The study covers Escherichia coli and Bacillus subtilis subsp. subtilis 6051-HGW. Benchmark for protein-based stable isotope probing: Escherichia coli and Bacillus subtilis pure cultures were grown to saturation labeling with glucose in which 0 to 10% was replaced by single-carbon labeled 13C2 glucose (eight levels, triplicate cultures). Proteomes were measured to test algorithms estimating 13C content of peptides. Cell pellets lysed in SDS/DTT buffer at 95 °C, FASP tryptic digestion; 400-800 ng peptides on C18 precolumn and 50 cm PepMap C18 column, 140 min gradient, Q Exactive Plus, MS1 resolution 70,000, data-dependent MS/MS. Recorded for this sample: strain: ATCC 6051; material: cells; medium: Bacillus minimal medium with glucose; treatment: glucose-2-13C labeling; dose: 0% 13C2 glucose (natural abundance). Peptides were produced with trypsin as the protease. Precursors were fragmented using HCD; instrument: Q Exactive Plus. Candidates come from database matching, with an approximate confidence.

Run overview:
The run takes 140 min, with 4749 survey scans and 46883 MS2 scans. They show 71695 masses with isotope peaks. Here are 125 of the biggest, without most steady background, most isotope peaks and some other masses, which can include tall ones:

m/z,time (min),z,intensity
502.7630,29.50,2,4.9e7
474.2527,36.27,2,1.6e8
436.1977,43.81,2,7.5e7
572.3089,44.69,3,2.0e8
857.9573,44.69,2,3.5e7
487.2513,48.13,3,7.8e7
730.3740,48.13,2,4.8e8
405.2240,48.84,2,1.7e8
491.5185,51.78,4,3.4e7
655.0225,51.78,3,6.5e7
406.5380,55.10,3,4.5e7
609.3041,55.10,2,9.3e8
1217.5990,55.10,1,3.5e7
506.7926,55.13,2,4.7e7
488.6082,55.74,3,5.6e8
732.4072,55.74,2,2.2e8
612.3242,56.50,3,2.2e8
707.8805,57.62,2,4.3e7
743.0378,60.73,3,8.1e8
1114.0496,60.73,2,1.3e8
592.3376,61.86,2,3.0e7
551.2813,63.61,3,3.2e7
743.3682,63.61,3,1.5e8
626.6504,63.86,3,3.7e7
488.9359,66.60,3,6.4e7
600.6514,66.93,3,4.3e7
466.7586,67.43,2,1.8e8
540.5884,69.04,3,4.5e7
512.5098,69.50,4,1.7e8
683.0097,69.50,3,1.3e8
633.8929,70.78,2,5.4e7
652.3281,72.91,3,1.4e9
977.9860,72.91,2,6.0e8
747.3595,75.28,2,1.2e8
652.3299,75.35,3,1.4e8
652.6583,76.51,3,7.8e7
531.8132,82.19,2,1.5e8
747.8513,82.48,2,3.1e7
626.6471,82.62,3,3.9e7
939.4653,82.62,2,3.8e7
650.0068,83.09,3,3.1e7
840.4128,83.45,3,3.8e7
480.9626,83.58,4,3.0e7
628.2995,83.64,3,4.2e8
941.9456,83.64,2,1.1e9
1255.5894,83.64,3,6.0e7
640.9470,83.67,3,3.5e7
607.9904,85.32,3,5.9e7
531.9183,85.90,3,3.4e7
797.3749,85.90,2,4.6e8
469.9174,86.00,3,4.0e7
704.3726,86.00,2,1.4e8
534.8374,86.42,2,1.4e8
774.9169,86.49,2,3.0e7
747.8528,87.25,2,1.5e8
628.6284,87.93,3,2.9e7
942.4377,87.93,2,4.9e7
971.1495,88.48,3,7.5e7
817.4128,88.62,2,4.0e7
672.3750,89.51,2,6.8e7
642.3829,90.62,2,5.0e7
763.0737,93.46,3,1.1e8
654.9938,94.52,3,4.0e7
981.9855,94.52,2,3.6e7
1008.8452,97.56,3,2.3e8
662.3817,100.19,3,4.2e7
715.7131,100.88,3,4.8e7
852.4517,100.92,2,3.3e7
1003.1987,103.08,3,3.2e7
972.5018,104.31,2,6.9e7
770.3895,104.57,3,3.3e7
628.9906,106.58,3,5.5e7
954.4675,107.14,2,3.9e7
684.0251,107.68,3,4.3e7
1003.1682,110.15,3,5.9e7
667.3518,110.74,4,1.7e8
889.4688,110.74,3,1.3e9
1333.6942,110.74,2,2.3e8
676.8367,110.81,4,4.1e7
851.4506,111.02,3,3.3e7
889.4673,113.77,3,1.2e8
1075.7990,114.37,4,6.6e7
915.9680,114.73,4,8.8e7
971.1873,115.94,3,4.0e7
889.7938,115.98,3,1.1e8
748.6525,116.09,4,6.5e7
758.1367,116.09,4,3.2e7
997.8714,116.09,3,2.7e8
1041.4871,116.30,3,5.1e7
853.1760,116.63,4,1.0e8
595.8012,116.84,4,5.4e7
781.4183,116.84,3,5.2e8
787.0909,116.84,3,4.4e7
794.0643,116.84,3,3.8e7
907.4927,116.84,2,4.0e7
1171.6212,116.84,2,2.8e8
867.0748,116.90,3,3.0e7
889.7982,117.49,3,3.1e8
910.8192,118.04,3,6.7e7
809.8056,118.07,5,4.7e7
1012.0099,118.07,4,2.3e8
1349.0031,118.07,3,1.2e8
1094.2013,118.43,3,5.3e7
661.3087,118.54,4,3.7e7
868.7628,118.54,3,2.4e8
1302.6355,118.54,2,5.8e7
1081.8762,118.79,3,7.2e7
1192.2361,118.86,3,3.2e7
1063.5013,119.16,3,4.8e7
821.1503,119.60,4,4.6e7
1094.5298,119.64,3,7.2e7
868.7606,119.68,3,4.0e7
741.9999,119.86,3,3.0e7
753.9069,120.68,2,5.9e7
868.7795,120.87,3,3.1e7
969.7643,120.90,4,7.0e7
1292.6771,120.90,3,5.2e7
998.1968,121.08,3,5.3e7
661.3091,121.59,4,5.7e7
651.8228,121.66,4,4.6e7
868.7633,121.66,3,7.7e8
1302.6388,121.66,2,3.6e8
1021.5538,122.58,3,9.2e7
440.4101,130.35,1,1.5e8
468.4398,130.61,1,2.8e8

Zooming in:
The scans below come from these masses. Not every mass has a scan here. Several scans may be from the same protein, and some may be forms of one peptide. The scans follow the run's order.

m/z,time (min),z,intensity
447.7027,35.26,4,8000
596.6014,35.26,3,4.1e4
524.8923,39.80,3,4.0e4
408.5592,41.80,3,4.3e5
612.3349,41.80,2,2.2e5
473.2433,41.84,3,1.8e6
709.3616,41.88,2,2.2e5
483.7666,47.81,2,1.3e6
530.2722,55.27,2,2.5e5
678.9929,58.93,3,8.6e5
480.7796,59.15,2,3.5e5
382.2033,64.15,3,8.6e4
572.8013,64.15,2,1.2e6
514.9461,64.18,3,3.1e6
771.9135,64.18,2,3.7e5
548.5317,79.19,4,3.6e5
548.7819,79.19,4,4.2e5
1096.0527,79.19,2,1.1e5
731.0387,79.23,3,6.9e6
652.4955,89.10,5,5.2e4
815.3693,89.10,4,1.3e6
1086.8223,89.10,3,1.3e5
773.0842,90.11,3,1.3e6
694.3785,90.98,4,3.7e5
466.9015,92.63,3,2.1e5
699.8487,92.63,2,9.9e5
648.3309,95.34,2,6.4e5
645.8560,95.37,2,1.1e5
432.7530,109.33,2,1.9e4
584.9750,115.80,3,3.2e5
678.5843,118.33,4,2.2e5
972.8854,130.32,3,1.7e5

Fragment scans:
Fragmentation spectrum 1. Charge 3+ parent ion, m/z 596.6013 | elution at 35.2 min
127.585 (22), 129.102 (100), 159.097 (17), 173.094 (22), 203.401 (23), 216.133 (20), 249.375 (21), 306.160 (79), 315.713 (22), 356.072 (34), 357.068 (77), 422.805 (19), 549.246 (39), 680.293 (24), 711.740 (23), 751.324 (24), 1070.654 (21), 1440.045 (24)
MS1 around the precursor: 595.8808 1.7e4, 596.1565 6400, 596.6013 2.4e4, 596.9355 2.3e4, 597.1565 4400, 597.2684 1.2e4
Annotated peaks: 306.160 y2+ | 549.246 y4+ | 751.324 y6+ | 680.293 y5+ | 216.133 b2+
Peptide matches:
1. SKSDKTDSSTAMQDMR	90%
From: Uncharacterized protein YtxH (ytxH, P40780)

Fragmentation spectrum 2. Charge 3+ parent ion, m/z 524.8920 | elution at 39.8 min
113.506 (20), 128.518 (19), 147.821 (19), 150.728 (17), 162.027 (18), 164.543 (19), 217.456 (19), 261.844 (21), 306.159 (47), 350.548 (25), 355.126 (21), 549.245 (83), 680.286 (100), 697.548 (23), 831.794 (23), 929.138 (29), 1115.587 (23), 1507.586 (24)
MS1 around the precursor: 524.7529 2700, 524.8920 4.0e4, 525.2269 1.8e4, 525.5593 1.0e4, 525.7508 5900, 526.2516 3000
Against scan 1, this peptide measures about 215.13 Da lighter. Recurring here: scan 1's y2+, y4+ and y5+.
Annotated peaks: 680.286 y5+ | 549.245 y4+ | 306.159 y2+
Peptide matches:
1. SDKTDSSTAMQDMR	60%
2. something else	40%
From: Uncharacterized protein YtxH (ytxH, P40780), if the peptide is right

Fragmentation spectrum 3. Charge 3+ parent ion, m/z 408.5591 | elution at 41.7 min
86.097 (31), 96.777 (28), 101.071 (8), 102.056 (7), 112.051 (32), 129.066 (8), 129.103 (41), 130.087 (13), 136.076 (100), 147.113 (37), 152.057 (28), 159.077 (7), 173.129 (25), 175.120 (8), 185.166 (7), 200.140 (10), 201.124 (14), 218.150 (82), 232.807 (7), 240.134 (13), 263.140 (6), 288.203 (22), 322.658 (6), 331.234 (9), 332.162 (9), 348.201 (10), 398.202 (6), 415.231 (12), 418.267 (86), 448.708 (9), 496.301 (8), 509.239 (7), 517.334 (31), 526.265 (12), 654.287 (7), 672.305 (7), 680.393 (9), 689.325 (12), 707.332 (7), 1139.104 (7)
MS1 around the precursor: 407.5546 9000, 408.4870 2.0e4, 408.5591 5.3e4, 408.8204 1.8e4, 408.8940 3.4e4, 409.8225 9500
Annotated peaks: 136.076 imm(Y) | 418.267 y4+ | 218.150 y2+ | 129.103 y1-H2O+ | 147.113 y1+ | 517.334 y5+ | 86.097 imm(L/I) | 201.124 y2-NH3+ | 240.134 b2-H2O+ | 130.087 y1-NH3+ | 526.265 b5-H2O+ | 689.325 b6-H2O+ | 415.231 internal KGTQ | 200.140 y2-H2O+ | 331.234 y3+ | 680.393 y6+ | 101.071 imm(Q) | 707.332 b6+ | 159.077 internal GT | 102.056 a1+ | 263.140 internal YV | 398.202 b4-H2O+
Peptide matches:
1. EKGTQYVSIAK	99%
From: Uncharacterized protein YtxH (ytxH, P40780)

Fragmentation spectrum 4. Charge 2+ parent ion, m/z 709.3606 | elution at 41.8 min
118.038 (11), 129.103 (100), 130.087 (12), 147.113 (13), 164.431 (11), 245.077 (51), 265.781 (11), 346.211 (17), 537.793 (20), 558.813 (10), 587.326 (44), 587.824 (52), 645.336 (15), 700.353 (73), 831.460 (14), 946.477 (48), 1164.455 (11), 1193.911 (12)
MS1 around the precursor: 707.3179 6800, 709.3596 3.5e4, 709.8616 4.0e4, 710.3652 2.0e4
Annotated peaks: 129.103 y1-H2O+ | 700.353 p-H2O++ | 587.824 y10++ M+1 | 245.077 b2+ | 946.477 y8+ | 587.326 y10++ | 537.793 y9++ | 346.211 y3+ | 831.460 y7+ | 147.113 y1+ | 130.087 y1-NH3+
Peptide matches:
1. EDVKDELKDAQK	99%
From: Uncharacterized protein YtxH (ytxH, P40780)

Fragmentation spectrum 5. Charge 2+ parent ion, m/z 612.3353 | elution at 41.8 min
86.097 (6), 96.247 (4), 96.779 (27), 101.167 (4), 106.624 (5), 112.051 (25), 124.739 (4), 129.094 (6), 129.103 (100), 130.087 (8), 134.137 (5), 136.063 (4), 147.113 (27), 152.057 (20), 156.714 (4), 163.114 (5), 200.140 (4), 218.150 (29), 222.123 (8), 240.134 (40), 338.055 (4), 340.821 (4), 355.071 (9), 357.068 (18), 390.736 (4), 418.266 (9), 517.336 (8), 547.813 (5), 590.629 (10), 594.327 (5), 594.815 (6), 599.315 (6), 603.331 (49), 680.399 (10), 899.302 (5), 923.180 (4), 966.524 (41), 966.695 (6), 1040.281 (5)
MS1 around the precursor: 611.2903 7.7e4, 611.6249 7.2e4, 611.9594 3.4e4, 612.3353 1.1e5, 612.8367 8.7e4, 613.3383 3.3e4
Same neutral mass as scan 3, in a different charge state and at about the same time. The peaks in common include scan 3's y1+, y2+, y4+, y5+ and y6+.
Annotated peaks: 129.103 y1-H2O+ | 603.331 p-H2O++ | 966.524 y9+ | 240.134 b2-H2O+ | 218.150 y2+ | 147.113 y1+ | 680.399 y6+ | 418.266 y4+ | 517.336 y5+ | 130.087 y1-NH3+ | 86.097 imm(L/I) | 547.813 y10++ | 200.140 y2-H2O+
Peptide matches:
1. EKGTQYVSIAK	99%
From: Uncharacterized protein YtxH (ytxH, P40780)

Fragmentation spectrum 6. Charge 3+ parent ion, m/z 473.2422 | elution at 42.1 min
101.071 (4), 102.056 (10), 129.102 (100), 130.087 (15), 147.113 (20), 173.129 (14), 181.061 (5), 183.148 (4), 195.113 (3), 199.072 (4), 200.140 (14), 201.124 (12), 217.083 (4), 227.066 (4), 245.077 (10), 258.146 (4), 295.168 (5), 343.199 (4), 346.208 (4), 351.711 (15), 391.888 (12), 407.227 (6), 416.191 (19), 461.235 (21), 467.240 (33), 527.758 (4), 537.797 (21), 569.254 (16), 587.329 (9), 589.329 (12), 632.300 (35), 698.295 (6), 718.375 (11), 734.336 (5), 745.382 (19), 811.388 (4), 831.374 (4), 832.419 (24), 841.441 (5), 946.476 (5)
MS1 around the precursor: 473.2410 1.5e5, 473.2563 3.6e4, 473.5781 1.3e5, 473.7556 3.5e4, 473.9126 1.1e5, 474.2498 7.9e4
Same neutral mass as scan 4, at another charge and at about the same time. The peaks in common include that scan's b2+, y1+, y3+, y8+, y9++ and y10++.
Annotated peaks: 129.102 y1-H2O+ | 467.240 p-H2O+++ | 461.235 y4+ | 537.797 y9++ | 147.113 y1+ | 569.254 b5-H2O+ | 130.087 y1-NH3+ | 351.711 y6++ | 589.329 y5+ | 391.888 y10+++ | 102.056 a1+ | 245.077 b2+ | 587.329 y10++ | 407.227 y7-H2O++ | 698.295 b6-H2O+ | 295.168 y5++ | 946.476 y8+ | 227.066 b2-H2O+ | 346.208 y3+ | 811.388 b7-H2O+ | 343.199 y6-NH3++ | 217.083 a2+ | 101.071 imm(Q) | 258.146 y2-NH3+ | 527.758 b9-H2O++
Peptide matches:
1. EDVKDELKDAQK	99%
From: Uncharacterized protein YtxH (ytxH, P40780)

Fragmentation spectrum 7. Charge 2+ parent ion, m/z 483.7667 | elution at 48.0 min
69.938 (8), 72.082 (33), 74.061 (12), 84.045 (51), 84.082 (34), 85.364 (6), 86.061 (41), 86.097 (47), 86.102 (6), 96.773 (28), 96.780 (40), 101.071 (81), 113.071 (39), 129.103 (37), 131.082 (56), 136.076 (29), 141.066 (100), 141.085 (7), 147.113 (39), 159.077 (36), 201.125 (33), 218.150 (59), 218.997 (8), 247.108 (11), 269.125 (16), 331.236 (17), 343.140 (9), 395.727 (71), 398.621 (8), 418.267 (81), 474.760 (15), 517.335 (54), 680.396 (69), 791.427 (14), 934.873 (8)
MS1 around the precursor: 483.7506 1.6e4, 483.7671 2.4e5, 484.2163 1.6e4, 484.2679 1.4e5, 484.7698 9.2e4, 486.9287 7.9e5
Relative to scan 3, this peptide measures about 257.14 Da lighter. Recurring here: that scan's y1+, y2+, y3+, y4+, y5+ and y6+.
Annotated peaks: 141.066 b2-H2O+ | 101.071 imm(Q) | 418.267 y4+ | 395.727 y7-H2O++ | 680.396 y6+ | 218.150 y2+ | 131.082 a2+ | 517.335 y5+ | 84.045 imm(Q-NH3) | 86.097 imm(L/I) | 147.113 y1+ | 129.103 y1-H2O+ | 159.077 b2+ | 84.082 imm(K-NH3) | 72.082 imm(V) | 201.125 y2-NH3+ | 136.076 imm(Y) | 331.236 y3+ | 269.125 b3-H2O+ | 474.760 p-H2O++ | 791.427 y7-NH3+ | 74.061 imm(T)
Peptide matches:
1. GTQYVSIAK	99%
From: Uncharacterized protein YtxH (ytxH, P40780)

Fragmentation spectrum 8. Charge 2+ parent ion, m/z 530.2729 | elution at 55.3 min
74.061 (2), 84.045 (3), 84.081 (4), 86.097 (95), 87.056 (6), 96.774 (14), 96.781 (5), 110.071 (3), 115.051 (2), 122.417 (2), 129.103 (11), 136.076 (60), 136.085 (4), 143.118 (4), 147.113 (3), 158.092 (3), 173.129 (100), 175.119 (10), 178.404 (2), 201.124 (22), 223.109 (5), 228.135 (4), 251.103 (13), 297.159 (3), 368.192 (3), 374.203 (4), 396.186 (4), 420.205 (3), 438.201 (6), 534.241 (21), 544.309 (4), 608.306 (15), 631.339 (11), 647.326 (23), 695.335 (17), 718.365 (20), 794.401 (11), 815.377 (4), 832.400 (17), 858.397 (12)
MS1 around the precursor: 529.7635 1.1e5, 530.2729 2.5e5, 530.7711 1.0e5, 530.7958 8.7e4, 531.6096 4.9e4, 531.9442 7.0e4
Annotated peaks: 86.097 imm(L/I) | 647.326 y5+ | 534.241 y4+ | 718.365 y6+ | 832.400 y7+ | 175.119 y1+ | 87.056 a2+ | 815.377 y7-NH3+ | 396.186 b5-NH3+ | 228.135 b3+ | 158.092 y1-NH3+ | 420.205 y3+ | 115.051 b2+
Peptide matches:
1. GGINALNNMR	99%
From: FMN-dependent NADPH-azoreductase (azr, O07529)

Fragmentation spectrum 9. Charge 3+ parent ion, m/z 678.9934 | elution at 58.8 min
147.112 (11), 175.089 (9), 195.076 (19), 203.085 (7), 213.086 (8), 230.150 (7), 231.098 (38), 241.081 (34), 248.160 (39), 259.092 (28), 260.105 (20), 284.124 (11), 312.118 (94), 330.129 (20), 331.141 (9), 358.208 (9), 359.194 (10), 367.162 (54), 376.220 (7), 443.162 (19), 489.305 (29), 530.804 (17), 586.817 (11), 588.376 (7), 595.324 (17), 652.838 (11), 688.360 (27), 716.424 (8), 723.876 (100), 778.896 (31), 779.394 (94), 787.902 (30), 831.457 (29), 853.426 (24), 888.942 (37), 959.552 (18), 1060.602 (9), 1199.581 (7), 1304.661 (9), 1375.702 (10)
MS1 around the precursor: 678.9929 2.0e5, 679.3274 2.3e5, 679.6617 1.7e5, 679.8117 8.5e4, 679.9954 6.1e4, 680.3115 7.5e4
Annotated peaks: 723.876 y13++ | 312.118 b3-H2O+ | 779.394 y14-NH3++ | 248.160 y2+ | 231.098 a2+ | 888.942 y16++ | 241.081 b2-H2O+ | 778.896 y14-H2O++ | 787.902 y14++ | 489.305 y4+ | 831.457 y7+ | 259.092 b2+ | 688.360 y12++ | 853.426 y15++ | 260.105 internal MQ | 330.129 b3+ | 443.162 b4-H2O+ | 959.552 y8+ | 530.804 y9++ | 595.324 y10++ | 586.817 y10-NH3++ | 147.112 y1+ | 652.838 y11++ | 1375.702 y12+ | 359.194 y3-NH3+ | 175.089 internal AM-CO | 1304.661 y11+ | 331.141 internal AMQ | 1060.602 y9+ | 358.208 y3-H2O+ | 716.424 y6+ | 203.085 internal AM | 376.220 y3+ | 588.376 y5+ | 230.150 y2-H2O+
Peptide matches:
1. EEAMQAADETKDQVLQTK	99%
From: Uncharacterized protein YtxH (ytxH, P40780)

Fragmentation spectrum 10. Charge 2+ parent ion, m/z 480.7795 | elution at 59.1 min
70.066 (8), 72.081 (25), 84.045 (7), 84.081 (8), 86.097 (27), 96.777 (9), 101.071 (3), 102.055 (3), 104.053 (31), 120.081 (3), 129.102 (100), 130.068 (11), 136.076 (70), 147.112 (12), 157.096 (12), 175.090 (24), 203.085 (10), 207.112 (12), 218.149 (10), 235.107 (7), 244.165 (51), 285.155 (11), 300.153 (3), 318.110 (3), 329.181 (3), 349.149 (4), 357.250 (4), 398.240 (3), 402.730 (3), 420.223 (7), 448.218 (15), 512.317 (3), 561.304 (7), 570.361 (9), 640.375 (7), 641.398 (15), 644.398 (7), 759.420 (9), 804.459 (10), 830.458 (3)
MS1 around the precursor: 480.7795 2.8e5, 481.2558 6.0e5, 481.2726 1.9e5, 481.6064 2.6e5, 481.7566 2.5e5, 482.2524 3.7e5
Annotated peaks: 129.102 a2+ | 136.076 imm(Y) | 244.165 y2+ | 86.097 imm(L/I) | 72.081 imm(V) | 448.218 internal VYAN | 641.398 y6+ | 207.112 internal YA-CO | 147.112 y1+ | 157.096 b2+ | 285.155 internal ANV | 804.459 y7+ | 570.361 y5+ | 70.066 imm(P) | 84.081 imm(K-NH3) | 235.107 internal YA | 349.149 internal YAN | 357.250 y3+ | 402.730 y7++ | 398.240 internal ANVI
Peptide matches:
1. GVYANVIPK	99%
From: FMN-dependent NADPH-azoreductase (azr, O07529)
Probable second peptide in the scan: MADAILEAK/2 at m/z 481.25, with 203.085 b2+ | 218.149 y2+ | 318.110 b3+ | 644.398 y6+ | 759.420 y7+ | 830.458 y8+

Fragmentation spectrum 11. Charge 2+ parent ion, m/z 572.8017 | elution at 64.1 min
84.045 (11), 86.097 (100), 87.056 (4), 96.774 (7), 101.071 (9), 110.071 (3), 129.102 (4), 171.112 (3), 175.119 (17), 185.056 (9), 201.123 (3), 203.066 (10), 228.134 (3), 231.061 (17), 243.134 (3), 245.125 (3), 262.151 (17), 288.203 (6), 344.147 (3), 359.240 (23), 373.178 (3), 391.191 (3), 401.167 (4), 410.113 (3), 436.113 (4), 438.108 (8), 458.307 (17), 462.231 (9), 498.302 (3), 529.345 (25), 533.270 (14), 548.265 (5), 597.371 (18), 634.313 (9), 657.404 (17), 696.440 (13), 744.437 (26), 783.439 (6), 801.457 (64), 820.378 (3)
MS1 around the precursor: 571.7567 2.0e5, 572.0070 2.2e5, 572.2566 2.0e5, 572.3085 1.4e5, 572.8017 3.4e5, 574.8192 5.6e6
Annotated peaks: 86.097 imm(L/I) | 801.457 y8+ | 744.437 y7+ | 529.345 y5+ | 359.240 y3+ | 231.061 b2+ | 657.404 y6+ | 175.119 y1+ | 458.307 y4+ | 84.045 imm(Q-NH3) | 203.066 a2+ | 101.071 imm(Q) | 288.203 y2+ | 401.167 b4+ | 171.112 internal LG | 344.147 b3+
Peptide matches:
1. DDLGSQAVALR	99%
From: Uncharacterized protein YtxH (ytxH, P40780)

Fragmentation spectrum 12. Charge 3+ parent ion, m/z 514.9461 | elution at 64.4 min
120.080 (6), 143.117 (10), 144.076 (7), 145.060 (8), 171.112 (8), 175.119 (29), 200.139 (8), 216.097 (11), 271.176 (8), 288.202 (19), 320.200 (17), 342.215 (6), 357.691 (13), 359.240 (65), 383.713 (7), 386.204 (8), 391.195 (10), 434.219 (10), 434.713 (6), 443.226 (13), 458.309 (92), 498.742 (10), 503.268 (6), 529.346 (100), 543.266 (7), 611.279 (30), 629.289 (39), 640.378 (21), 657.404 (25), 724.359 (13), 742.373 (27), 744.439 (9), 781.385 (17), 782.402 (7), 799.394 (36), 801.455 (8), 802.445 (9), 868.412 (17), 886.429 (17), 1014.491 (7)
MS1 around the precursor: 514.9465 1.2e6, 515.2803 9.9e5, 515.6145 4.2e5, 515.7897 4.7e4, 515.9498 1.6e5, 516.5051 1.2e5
Relative to scan 11, the neutral mass is about 398.23 Da heavier. Recurring here: that scan's y1+, y2+, y3+, y4+, y5+, y6+, y7+ and y8+. Moved by the same mass: scan 11's b2+ to 629.289 (b5+ here), b3+ to 742.373 (b6+ here), b4+ to 799.394 (b7+ here).
Annotated peaks: 529.346 y5+ | 458.309 y4+ | 359.240 y3+ | 629.289 b5+ | 799.394 b7+ | 611.279 b5-H2O+ | 175.119 y1+ | 742.373 b6+ | 657.404 y6+ | 640.378 y6-NH3+ | 288.202 y2+ | 868.412 b8-H2O+ | 781.385 b7-H2O+ | 886.429 b8+ | 724.359 b6-H2O+ | 216.097 internal SQ | 498.742 b9-H2O++ | 143.117 internal LG-CO | 391.195 b7-H2O++ | 744.439 y7+ | 386.204 internal LGSQ | 271.176 y2-NH3+ | 801.455 y8+ | 171.112 internal LG | 145.060 internal GS | 1014.491 b9+ | 543.266 b10++ | 434.713 b8-H2O++ | 342.215 y3-NH3+
Peptide matches:
1. ELRDDLGSQAVALR	99%
From: Uncharacterized protein YtxH (ytxH, P40780)

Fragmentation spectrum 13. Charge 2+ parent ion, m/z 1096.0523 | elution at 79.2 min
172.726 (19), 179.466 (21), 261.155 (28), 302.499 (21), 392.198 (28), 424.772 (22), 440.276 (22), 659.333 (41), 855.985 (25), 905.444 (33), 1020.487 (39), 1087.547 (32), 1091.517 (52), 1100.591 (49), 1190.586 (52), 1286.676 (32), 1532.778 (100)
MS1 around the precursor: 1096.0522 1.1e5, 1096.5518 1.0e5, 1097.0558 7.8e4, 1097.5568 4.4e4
Annotated peaks: 1532.778 y14+ | 1091.517 y10+ | 1190.586 y11+ | 1100.591 b10+ | 659.333 b6+ | 1020.487 y9+ | 905.444 y8+ | 1087.547 p-NH3++ | 1286.676 b12+ | 392.198 y3+ | 261.155 y2+
Peptide matches:
1. DKTSNITQLVADQSGQIMNK	90%
From: Uncharacterized protein YtxH (ytxH, P40780)

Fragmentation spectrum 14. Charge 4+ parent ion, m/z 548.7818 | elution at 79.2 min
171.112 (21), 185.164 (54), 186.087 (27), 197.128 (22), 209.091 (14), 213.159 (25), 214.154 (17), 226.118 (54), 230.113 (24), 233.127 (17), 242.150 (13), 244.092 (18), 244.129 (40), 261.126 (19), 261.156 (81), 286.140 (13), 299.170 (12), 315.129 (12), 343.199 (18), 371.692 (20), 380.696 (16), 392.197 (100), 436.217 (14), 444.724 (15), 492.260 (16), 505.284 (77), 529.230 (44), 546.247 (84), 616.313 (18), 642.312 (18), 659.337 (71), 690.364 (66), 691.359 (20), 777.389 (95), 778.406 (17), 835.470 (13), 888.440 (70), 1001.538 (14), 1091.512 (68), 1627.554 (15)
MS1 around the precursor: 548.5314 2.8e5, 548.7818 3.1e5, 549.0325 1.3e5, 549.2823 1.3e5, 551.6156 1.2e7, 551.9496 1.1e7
Annotated peaks: 392.197 y3+ | 777.389 y7+ | 546.247 b5+ | 261.156 y2+ | 505.284 y4+ | 659.337 b6+ | 888.440 b8+ | 1091.512 y10+ | 690.364 y6+ | 185.164 internal LV-CO | 226.118 b2-H2O+ | 529.230 b5-NH3+ | 244.129 b2+ | 186.087 internal GQ | 213.159 internal LV | 230.113 internal TQ | 171.112 internal VA | 371.692 b7-H2O++ | 616.313 y5-NH3+ | 244.092 internal DQ | 343.199 internal ITQ | 642.312 b6-NH3+ | 214.154 internal QL-CO | 492.260 b9-H2O++ | 380.696 b7++ | 444.724 b8++ | 436.217 b8-NH3++ | 1001.538 b9+ | 286.140 internal VAD | 242.150 internal QL | 299.170 internal GQI | 315.129 internal ADQ
Peptide matches:
1. DKTSNITQLVADQSGQIMNK with an M+1 precursor	99%
From: Uncharacterized protein YtxH (ytxH, P40780)

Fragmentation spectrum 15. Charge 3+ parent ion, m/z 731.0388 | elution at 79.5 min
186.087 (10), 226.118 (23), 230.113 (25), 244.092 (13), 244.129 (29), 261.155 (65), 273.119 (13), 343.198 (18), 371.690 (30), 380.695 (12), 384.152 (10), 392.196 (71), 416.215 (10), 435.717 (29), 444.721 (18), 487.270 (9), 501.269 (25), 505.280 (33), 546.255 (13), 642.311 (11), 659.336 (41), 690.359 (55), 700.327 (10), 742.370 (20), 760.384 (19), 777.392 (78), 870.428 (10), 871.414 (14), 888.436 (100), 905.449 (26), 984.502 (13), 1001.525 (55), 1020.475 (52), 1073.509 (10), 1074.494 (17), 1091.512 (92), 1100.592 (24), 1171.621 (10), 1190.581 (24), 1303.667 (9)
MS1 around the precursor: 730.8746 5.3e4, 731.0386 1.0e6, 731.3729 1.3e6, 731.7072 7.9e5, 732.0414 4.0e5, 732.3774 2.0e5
The same neutral mass as scan 13, at another charge and at about the same time. The peaks in common include that scan's b6+, b10+, y2+, y3+, y8+, y9+, y10+ and y11+.
Annotated peaks: 888.436 b8+ | 1091.512 y10+ | 777.392 y7+ | 392.196 y3+ | 261.155 y2+ | 690.359 y6+ | 1001.525 b9+ | 1020.475 y9+ | 659.336 b6+ | 505.280 y4+ | 371.690 b7-H2O++ | 244.129 b2+ | 435.717 b8-H2O++ | 905.449 y8+ | 230.113 internal TQ | 501.269 b9++ | 1100.592 b10+ | 1190.581 y11+ | 226.118 b2-H2O+ | 742.370 b7-H2O+ | 760.384 b7+ | 444.721 b8++ | 343.198 internal ITQ | 1074.494 y10-NH3+ | 871.414 b8-NH3+ | 273.119 internal QSG | 984.502 b9-NH3+ | 546.255 b5+ | 244.092 internal DQ | 380.695 b7++ | 642.311 b6-NH3+ | 186.087 internal GQ | 416.215 internal TSNI | 870.428 b8-H2O+ | 1171.621 b11+ | 1073.509 y10-H2O+ | 487.270 y4-H2O+ | 1303.667 y12+
Peptide matches:
1. DKTSNITQLVADQSGQIMNK	99%
From: Uncharacterized protein YtxH (ytxH, P40780)

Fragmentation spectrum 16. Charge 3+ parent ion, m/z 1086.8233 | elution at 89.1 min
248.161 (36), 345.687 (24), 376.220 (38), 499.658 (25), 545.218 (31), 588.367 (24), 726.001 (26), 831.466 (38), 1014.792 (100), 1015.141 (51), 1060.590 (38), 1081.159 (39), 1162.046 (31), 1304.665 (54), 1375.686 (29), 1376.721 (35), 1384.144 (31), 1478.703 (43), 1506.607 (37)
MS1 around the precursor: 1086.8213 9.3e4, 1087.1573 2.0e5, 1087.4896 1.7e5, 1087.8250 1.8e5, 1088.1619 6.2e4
Relative to scan 9, this peptide measures about 1223.49 Da heavier. Recurring here: that scan's y2+, y3+, y5+, y7+, y9+, y11+ and y12+.
Annotated peaks: 1014.792 y27+++ | 1304.665 y11+ | 1081.159 p-NH3+++ | 831.466 y7+ | 376.220 y3+ | 1060.590 y9+ | 248.161 y2+ | 545.218 b6-H2O+ | 1384.144 y24++ | 1375.686 y12+ | 588.367 y5+
Peptide matches:
1. TDSSTAMQDMREEAMQAADETKDQVLQTK	90%
From: Uncharacterized protein YtxH (ytxH, P40780)

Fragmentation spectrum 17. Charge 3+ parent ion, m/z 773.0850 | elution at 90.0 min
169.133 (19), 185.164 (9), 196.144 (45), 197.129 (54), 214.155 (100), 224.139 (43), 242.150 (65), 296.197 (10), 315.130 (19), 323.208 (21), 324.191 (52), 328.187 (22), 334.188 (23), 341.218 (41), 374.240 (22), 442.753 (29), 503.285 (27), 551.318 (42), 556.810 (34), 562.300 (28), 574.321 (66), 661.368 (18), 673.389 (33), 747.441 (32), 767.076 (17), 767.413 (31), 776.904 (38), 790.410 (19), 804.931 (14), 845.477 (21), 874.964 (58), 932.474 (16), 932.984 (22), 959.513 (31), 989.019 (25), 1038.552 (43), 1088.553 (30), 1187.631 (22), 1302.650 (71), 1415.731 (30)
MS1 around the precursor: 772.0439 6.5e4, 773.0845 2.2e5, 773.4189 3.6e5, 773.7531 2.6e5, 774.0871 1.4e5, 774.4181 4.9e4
Annotated peaks: 214.155 a2+ | 1302.650 y12+ | 574.321 y5+ | 242.150 b2+ | 874.964 y16++ | 197.129 internal PV | 324.191 b3-NH3+ | 224.139 b2-H2O+ | 1038.552 y19++ | 551.318 b5-H2O+ | 341.218 b3+ | 776.904 y14++ | 556.810 b10-H2O++ | 673.389 y6+ | 747.441 b7-H2O+ | 959.513 y9+ | 767.413 p-NH3+++ | 1415.731 y13+ | 1088.553 y10+ | 442.753 b8-H2O++ | 562.300 internal PVHID | 503.285 y4+ | 989.019 y18++ | 334.188 internal PVH | 328.187 y6-H2O++ | 932.984 y17++ M+1 | 374.240 y3+ | 1187.631 y11+ | 845.477 y8+ | 323.208 b3-H2O+ | 169.133 internal PV-CO | 315.130 internal ENA | 661.368 internal PVHIDV | 767.076 p-H2O+++ | 932.474 y17++
Peptide matches:
1. QLVLDPVHIDVENATVAENIK	99%
From: FMN-dependent NADPH-azoreductase (azr, O07529)

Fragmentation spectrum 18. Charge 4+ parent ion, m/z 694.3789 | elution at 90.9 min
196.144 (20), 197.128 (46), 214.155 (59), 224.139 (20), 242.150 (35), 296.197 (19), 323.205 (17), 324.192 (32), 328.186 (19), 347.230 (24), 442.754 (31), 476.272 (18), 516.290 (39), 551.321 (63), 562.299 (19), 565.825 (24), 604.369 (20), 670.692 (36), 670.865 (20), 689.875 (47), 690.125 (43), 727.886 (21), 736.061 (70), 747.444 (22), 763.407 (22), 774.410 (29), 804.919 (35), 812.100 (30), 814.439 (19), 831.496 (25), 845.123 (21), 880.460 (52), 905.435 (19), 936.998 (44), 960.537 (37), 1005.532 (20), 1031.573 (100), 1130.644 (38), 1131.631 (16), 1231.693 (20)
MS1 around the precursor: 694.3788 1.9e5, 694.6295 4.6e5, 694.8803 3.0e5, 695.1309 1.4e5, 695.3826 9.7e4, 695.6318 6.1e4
Annotated peaks: 1031.573 y9+ | 736.061 y20+++ | 551.321 b5-H2O+ | 214.155 a2+ | 880.460 y16++ | 689.875 p-H2O++++ | 197.128 internal PV | 936.998 y17++ | 690.125 p-NH3++++ | 516.290 y9++ | 1130.644 y10+ | 960.537 y8+ | 670.692 y18+++ | 242.150 b2+ | 324.192 b3-NH3+ | 442.754 b8-H2O++ | 812.100 y22+++ | 774.410 y21+++ | 831.496 y7+ | 347.230 y3+ | 565.825 y10++ | 747.444 b7-H2O+ | 763.407 b14-H2O++ | 845.123 y23+++ | 727.886 b13-H2O++ | 604.369 y5+ | 670.865 b12-H2O++ | 1005.532 y18++ | 1231.693 y11+ | 224.139 b2-H2O+ | 562.299 internal PVHID | 814.439 y15-NH3++ | 328.186 internal VLD | 476.272 y4+ | 323.205 b3-H2O+
Peptide matches:
1. QLVLDPVHIDVENATVAENIKESIK	50%
2. QLVLDPVHIDVENATVAENIKESLK	50%
Leucine and isoleucine cannot be told apart here.
From: FMN-dependent NADPH-azoreductase (azr, O07529)

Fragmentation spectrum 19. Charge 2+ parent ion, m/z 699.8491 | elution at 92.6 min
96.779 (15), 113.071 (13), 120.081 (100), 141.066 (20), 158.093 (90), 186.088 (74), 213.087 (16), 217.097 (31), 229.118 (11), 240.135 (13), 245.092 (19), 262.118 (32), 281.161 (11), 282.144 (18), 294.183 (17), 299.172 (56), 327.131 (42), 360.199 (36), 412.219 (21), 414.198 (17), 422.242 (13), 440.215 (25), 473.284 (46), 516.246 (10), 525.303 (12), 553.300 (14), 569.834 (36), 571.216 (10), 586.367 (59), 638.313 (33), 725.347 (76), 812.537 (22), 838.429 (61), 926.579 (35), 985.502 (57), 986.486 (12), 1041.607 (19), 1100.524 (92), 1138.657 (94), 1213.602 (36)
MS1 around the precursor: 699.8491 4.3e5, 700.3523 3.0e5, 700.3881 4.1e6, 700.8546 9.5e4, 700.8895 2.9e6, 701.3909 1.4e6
Annotated peaks: 120.081 imm(F) | 1100.524 y9+ | 158.093 a2+ | 725.347 y6+ | 186.088 b2+ | 838.429 y7+ | 985.502 y8+ | 299.172 b3+ | 1213.602 y10+ | 638.313 y5+ | 282.144 b3-NH3+ | 414.198 b4+ | 294.183 y2+ | 422.242 y3+ | 229.118 internal LD | 281.161 b3-H2O+
Peptide matches:
1. NALDFLSSEQFK	99%
From: FMN-dependent NADPH-azoreductase (azr, O07529)
Probable second peptide in the scan: FNPDNILIIGGAR/2 at m/z 700.39, with 262.118 b2+ | 360.199 y4+ | 473.284 y5+ | 586.367 y6+ | 812.537 y8+ | 926.579 y9+ | 1041.607 y10+ | 1138.657 y11+

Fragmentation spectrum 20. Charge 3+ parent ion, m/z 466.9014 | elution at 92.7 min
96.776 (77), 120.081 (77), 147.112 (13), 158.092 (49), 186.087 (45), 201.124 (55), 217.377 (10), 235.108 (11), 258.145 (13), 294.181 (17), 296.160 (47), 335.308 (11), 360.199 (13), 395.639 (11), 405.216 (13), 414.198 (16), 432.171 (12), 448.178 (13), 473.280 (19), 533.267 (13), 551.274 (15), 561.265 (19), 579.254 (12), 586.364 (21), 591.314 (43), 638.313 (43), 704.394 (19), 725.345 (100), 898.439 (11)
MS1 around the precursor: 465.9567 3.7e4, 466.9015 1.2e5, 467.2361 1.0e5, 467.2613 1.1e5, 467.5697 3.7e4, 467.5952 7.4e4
Same neutral mass as scan 19, in a different charge state and at about the same time. Shared peaks include that scan's b2+, b4+, y2+, y5+ and y6+.
Annotated peaks: 725.345 y6+ | 120.081 imm(F) | 201.124 internal LS | 158.092 a2+ | 186.087 b2+ | 638.313 y5+ | 561.265 b5+ | 294.181 y2+ | 414.198 b4+ | 405.216 y3-NH3+ | 533.267 y4-H2O+ | 147.112 y1+ | 432.171 internal SSEQ
Peptide matches:
1. NALDFLSSEQFK	99%
From: FMN-dependent NADPH-azoreductase (azr, O07529)

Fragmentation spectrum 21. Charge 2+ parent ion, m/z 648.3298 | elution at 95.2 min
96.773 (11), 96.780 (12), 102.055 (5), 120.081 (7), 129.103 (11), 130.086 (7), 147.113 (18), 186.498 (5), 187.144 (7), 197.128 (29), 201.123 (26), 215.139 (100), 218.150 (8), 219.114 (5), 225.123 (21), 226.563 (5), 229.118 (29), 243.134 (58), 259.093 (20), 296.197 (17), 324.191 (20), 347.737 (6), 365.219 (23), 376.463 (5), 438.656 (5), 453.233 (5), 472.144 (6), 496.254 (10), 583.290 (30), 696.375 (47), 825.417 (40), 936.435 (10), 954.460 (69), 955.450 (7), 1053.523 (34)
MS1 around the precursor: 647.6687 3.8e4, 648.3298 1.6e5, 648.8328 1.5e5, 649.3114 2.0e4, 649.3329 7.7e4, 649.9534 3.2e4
Annotated peaks: 215.139 a2+ | 954.460 y8+ | 243.134 b2+ | 696.375 y6+ | 825.417 y7+ | 1053.523 y9+ | 583.290 y5+ | 229.118 internal VE | 201.123 y2-NH3+ | 365.219 y3+ | 225.123 b2-H2O+ | 324.191 b3-H2O+ | 259.093 internal EE | 147.113 y1+ | 129.103 y1-H2O+ | 496.254 y4+ | 218.150 y2+ | 120.081 imm(F) | 130.086 y1-NH3+ | 453.233 b4-H2O+ | 102.055 a1+ | 219.114 internal FA
Peptide matches:
1. ELVEELSMFAK	99%
From: FMN-dependent NADPH-azoreductase (azr, O07529)

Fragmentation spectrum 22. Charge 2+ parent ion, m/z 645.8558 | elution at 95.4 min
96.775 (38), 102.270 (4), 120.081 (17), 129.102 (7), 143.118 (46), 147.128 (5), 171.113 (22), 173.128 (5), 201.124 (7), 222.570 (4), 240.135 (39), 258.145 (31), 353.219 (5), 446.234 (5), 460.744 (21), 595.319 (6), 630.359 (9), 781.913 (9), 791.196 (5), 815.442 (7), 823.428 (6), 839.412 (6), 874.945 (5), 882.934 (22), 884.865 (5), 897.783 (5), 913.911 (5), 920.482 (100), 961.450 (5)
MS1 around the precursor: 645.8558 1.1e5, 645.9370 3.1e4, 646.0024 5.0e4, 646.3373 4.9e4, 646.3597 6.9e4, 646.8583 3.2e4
Annotated peaks: 920.482 y8+ | 143.118 a2+ | 240.135 b3-H2O+ | 258.145 b3+ | 171.113 b2+ | 460.744 y8++ | 120.081 imm(F) | 201.124 internal LS | 823.428 y7+ | 595.319 y5+ | 353.219 b4-H2O+ | 173.128 internal LS-CO
Peptide matches:
1. GLSLPLDSFSVR	90%
From: 4'-phosphopantetheinyl transferase Sfp (sfp, P39135) (or a close relative)

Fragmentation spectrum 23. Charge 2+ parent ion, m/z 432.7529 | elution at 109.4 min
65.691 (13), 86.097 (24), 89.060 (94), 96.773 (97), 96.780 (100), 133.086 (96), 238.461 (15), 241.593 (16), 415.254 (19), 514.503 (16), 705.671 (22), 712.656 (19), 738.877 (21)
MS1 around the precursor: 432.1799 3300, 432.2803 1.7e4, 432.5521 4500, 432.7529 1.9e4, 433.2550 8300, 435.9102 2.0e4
Annotated peaks: none made
Peptide matches: no confident match

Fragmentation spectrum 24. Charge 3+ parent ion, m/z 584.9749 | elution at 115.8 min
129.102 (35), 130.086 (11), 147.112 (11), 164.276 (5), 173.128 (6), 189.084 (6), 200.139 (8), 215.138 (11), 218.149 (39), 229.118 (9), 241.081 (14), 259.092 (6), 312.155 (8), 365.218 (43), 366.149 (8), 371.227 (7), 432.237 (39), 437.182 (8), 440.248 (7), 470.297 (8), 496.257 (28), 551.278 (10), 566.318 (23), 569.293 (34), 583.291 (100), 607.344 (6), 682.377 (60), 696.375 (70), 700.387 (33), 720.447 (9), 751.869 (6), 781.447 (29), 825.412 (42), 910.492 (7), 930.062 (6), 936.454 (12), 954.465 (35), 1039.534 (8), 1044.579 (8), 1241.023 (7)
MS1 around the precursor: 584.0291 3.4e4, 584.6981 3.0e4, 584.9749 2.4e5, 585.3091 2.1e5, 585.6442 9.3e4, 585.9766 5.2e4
Annotated peaks: 583.291 y5+ | 696.375 y6+ | 682.377 b6-H2O+ | 365.218 y3+ | 825.412 y7+ | 218.149 y2+ | 129.102 y1-H2O+ | 954.465 y8+ | 569.293 b5-H2O+ | 700.387 b6+ | 781.447 b7-H2O+ | 496.257 y4+ | 241.081 internal EE-H2O | 936.454 y8-H2O+ | 130.086 y1-NH3+ | 147.112 y1+ | 229.118 internal VE | 312.155 b3-H2O+ | 366.149 internal SMF | 1039.534 b9-H2O+ | 470.297 internal KELV | 437.182 internal SMFA | 200.139 y2-H2O+ | 371.227 internal IKE | 440.248 b4-H2O+ | 910.492 b8-H2O+ | 189.084 a2+ | 259.092 internal EE
Peptide matches:
1. ESIKELVEELSMFAK	50%
2. ESLKELVEELSMFAK	50%
Leucine and isoleucine cannot be told apart here.
From: FMN-dependent NADPH-azoreductase (azr, O07529)

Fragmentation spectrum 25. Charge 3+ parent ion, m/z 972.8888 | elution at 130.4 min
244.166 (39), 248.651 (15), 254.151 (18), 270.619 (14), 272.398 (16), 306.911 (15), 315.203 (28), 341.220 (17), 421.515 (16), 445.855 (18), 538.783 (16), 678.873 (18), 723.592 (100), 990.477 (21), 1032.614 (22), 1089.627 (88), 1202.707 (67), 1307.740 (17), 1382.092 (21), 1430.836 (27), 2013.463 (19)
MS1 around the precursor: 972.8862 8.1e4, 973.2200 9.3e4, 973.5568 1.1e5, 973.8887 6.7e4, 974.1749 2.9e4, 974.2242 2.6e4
Annotated peaks: 1089.627 y11+ | 1202.707 y12+ | 244.166 y2+ | 315.203 y3+ | 1032.614 y10+ | 990.477 b9+ | 678.873 b13-H2O++ | 1307.740 y26-NH3++ | 341.220 internal LIGG
Peptide matches:
1. DGINSKDFLIGTLIGGIIGATTALFLAPK	60%
2. something else	40%
From: Uncharacterized protein YtxH (ytxH, P40780), if the peptide is right

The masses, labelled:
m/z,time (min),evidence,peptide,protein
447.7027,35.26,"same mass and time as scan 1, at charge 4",SKSDKTDSSTAMQDMR,ytxH
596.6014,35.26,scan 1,SKSDKTDSSTAMQDMR,ytxH
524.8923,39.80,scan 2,SDKTDSSTAMQDMR (uncertain),"ytxH, if the peptide is right"
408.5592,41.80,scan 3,EKGTQYVSIAK,ytxH
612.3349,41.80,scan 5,EKGTQYVSIAK,ytxH
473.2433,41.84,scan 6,EDVKDELKDAQK,ytxH
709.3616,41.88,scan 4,EDVKDELKDAQK,ytxH
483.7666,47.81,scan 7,GTQYVSIAK,ytxH
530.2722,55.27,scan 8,GGINALNNMR,azr
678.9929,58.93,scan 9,EEAMQAADETKDQVLQTK,ytxH
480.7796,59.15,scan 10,GVYANVIPK,azr
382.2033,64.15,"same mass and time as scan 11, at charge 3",DDLGSQAVALR,ytxH
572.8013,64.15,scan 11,DDLGSQAVALR,ytxH
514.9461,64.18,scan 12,ELRDDLGSQAVALR,ytxH
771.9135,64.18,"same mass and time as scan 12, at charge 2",ELRDDLGSQAVALR,ytxH
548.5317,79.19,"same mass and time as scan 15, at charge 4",DKTSNITQLVADQSGQIMNK,ytxH
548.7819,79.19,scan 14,DKTSNITQLVADQSGQIMNK with an M+1 precursor,ytxH
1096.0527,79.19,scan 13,DKTSNITQLVADQSGQIMNK,ytxH
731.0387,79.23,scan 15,DKTSNITQLVADQSGQIMNK,ytxH
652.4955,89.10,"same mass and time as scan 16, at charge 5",TDSSTAMQDMREEAMQAADETKDQVLQTK,ytxH
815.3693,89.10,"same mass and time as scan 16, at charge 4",TDSSTAMQDMREEAMQAADETKDQVLQTK,ytxH
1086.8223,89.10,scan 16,TDSSTAMQDMREEAMQAADETKDQVLQTK,ytxH
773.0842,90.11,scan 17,QLVLDPVHIDVENATVAENIK,azr
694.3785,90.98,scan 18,QLVLDPVHIDVENATVAENIKESIK (I or L uncertain),azr
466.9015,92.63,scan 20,NALDFLSSEQFK,azr
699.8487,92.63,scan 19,NALDFLSSEQFK,azr
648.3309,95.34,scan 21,ELVEELSMFAK,azr
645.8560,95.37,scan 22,GLSLPLDSFSVR,sfp (or a close relative)
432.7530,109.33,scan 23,unknown,-
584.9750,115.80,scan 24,ESIKELVEELSMFAK (I or L uncertain),azr
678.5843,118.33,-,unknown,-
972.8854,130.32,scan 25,DGINSKDFLIGTLIGGIIGATTALFLAPK (uncertain),"ytxH, if the peptide is right"

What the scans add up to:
- Scans 1, 3, 4, 5, 6, 7, 9, 11, 12, 13, 14, 15 and 16: 9 peptides of Uncharacterized protein YtxH (ytxH, P40780). These scans cover residues 36-49, 61-91 and 99-144 of its 151 residues. Scans 2 and 25 may belong here too.
- Scans 8, 10, 17, 18, 19, 20, 21 and 24: 7 peptides of FMN-dependent NADPH-azoreductase (azr, O07529). These scans cover residues 84-95, 110-119 and 124-168 of its 174 residues.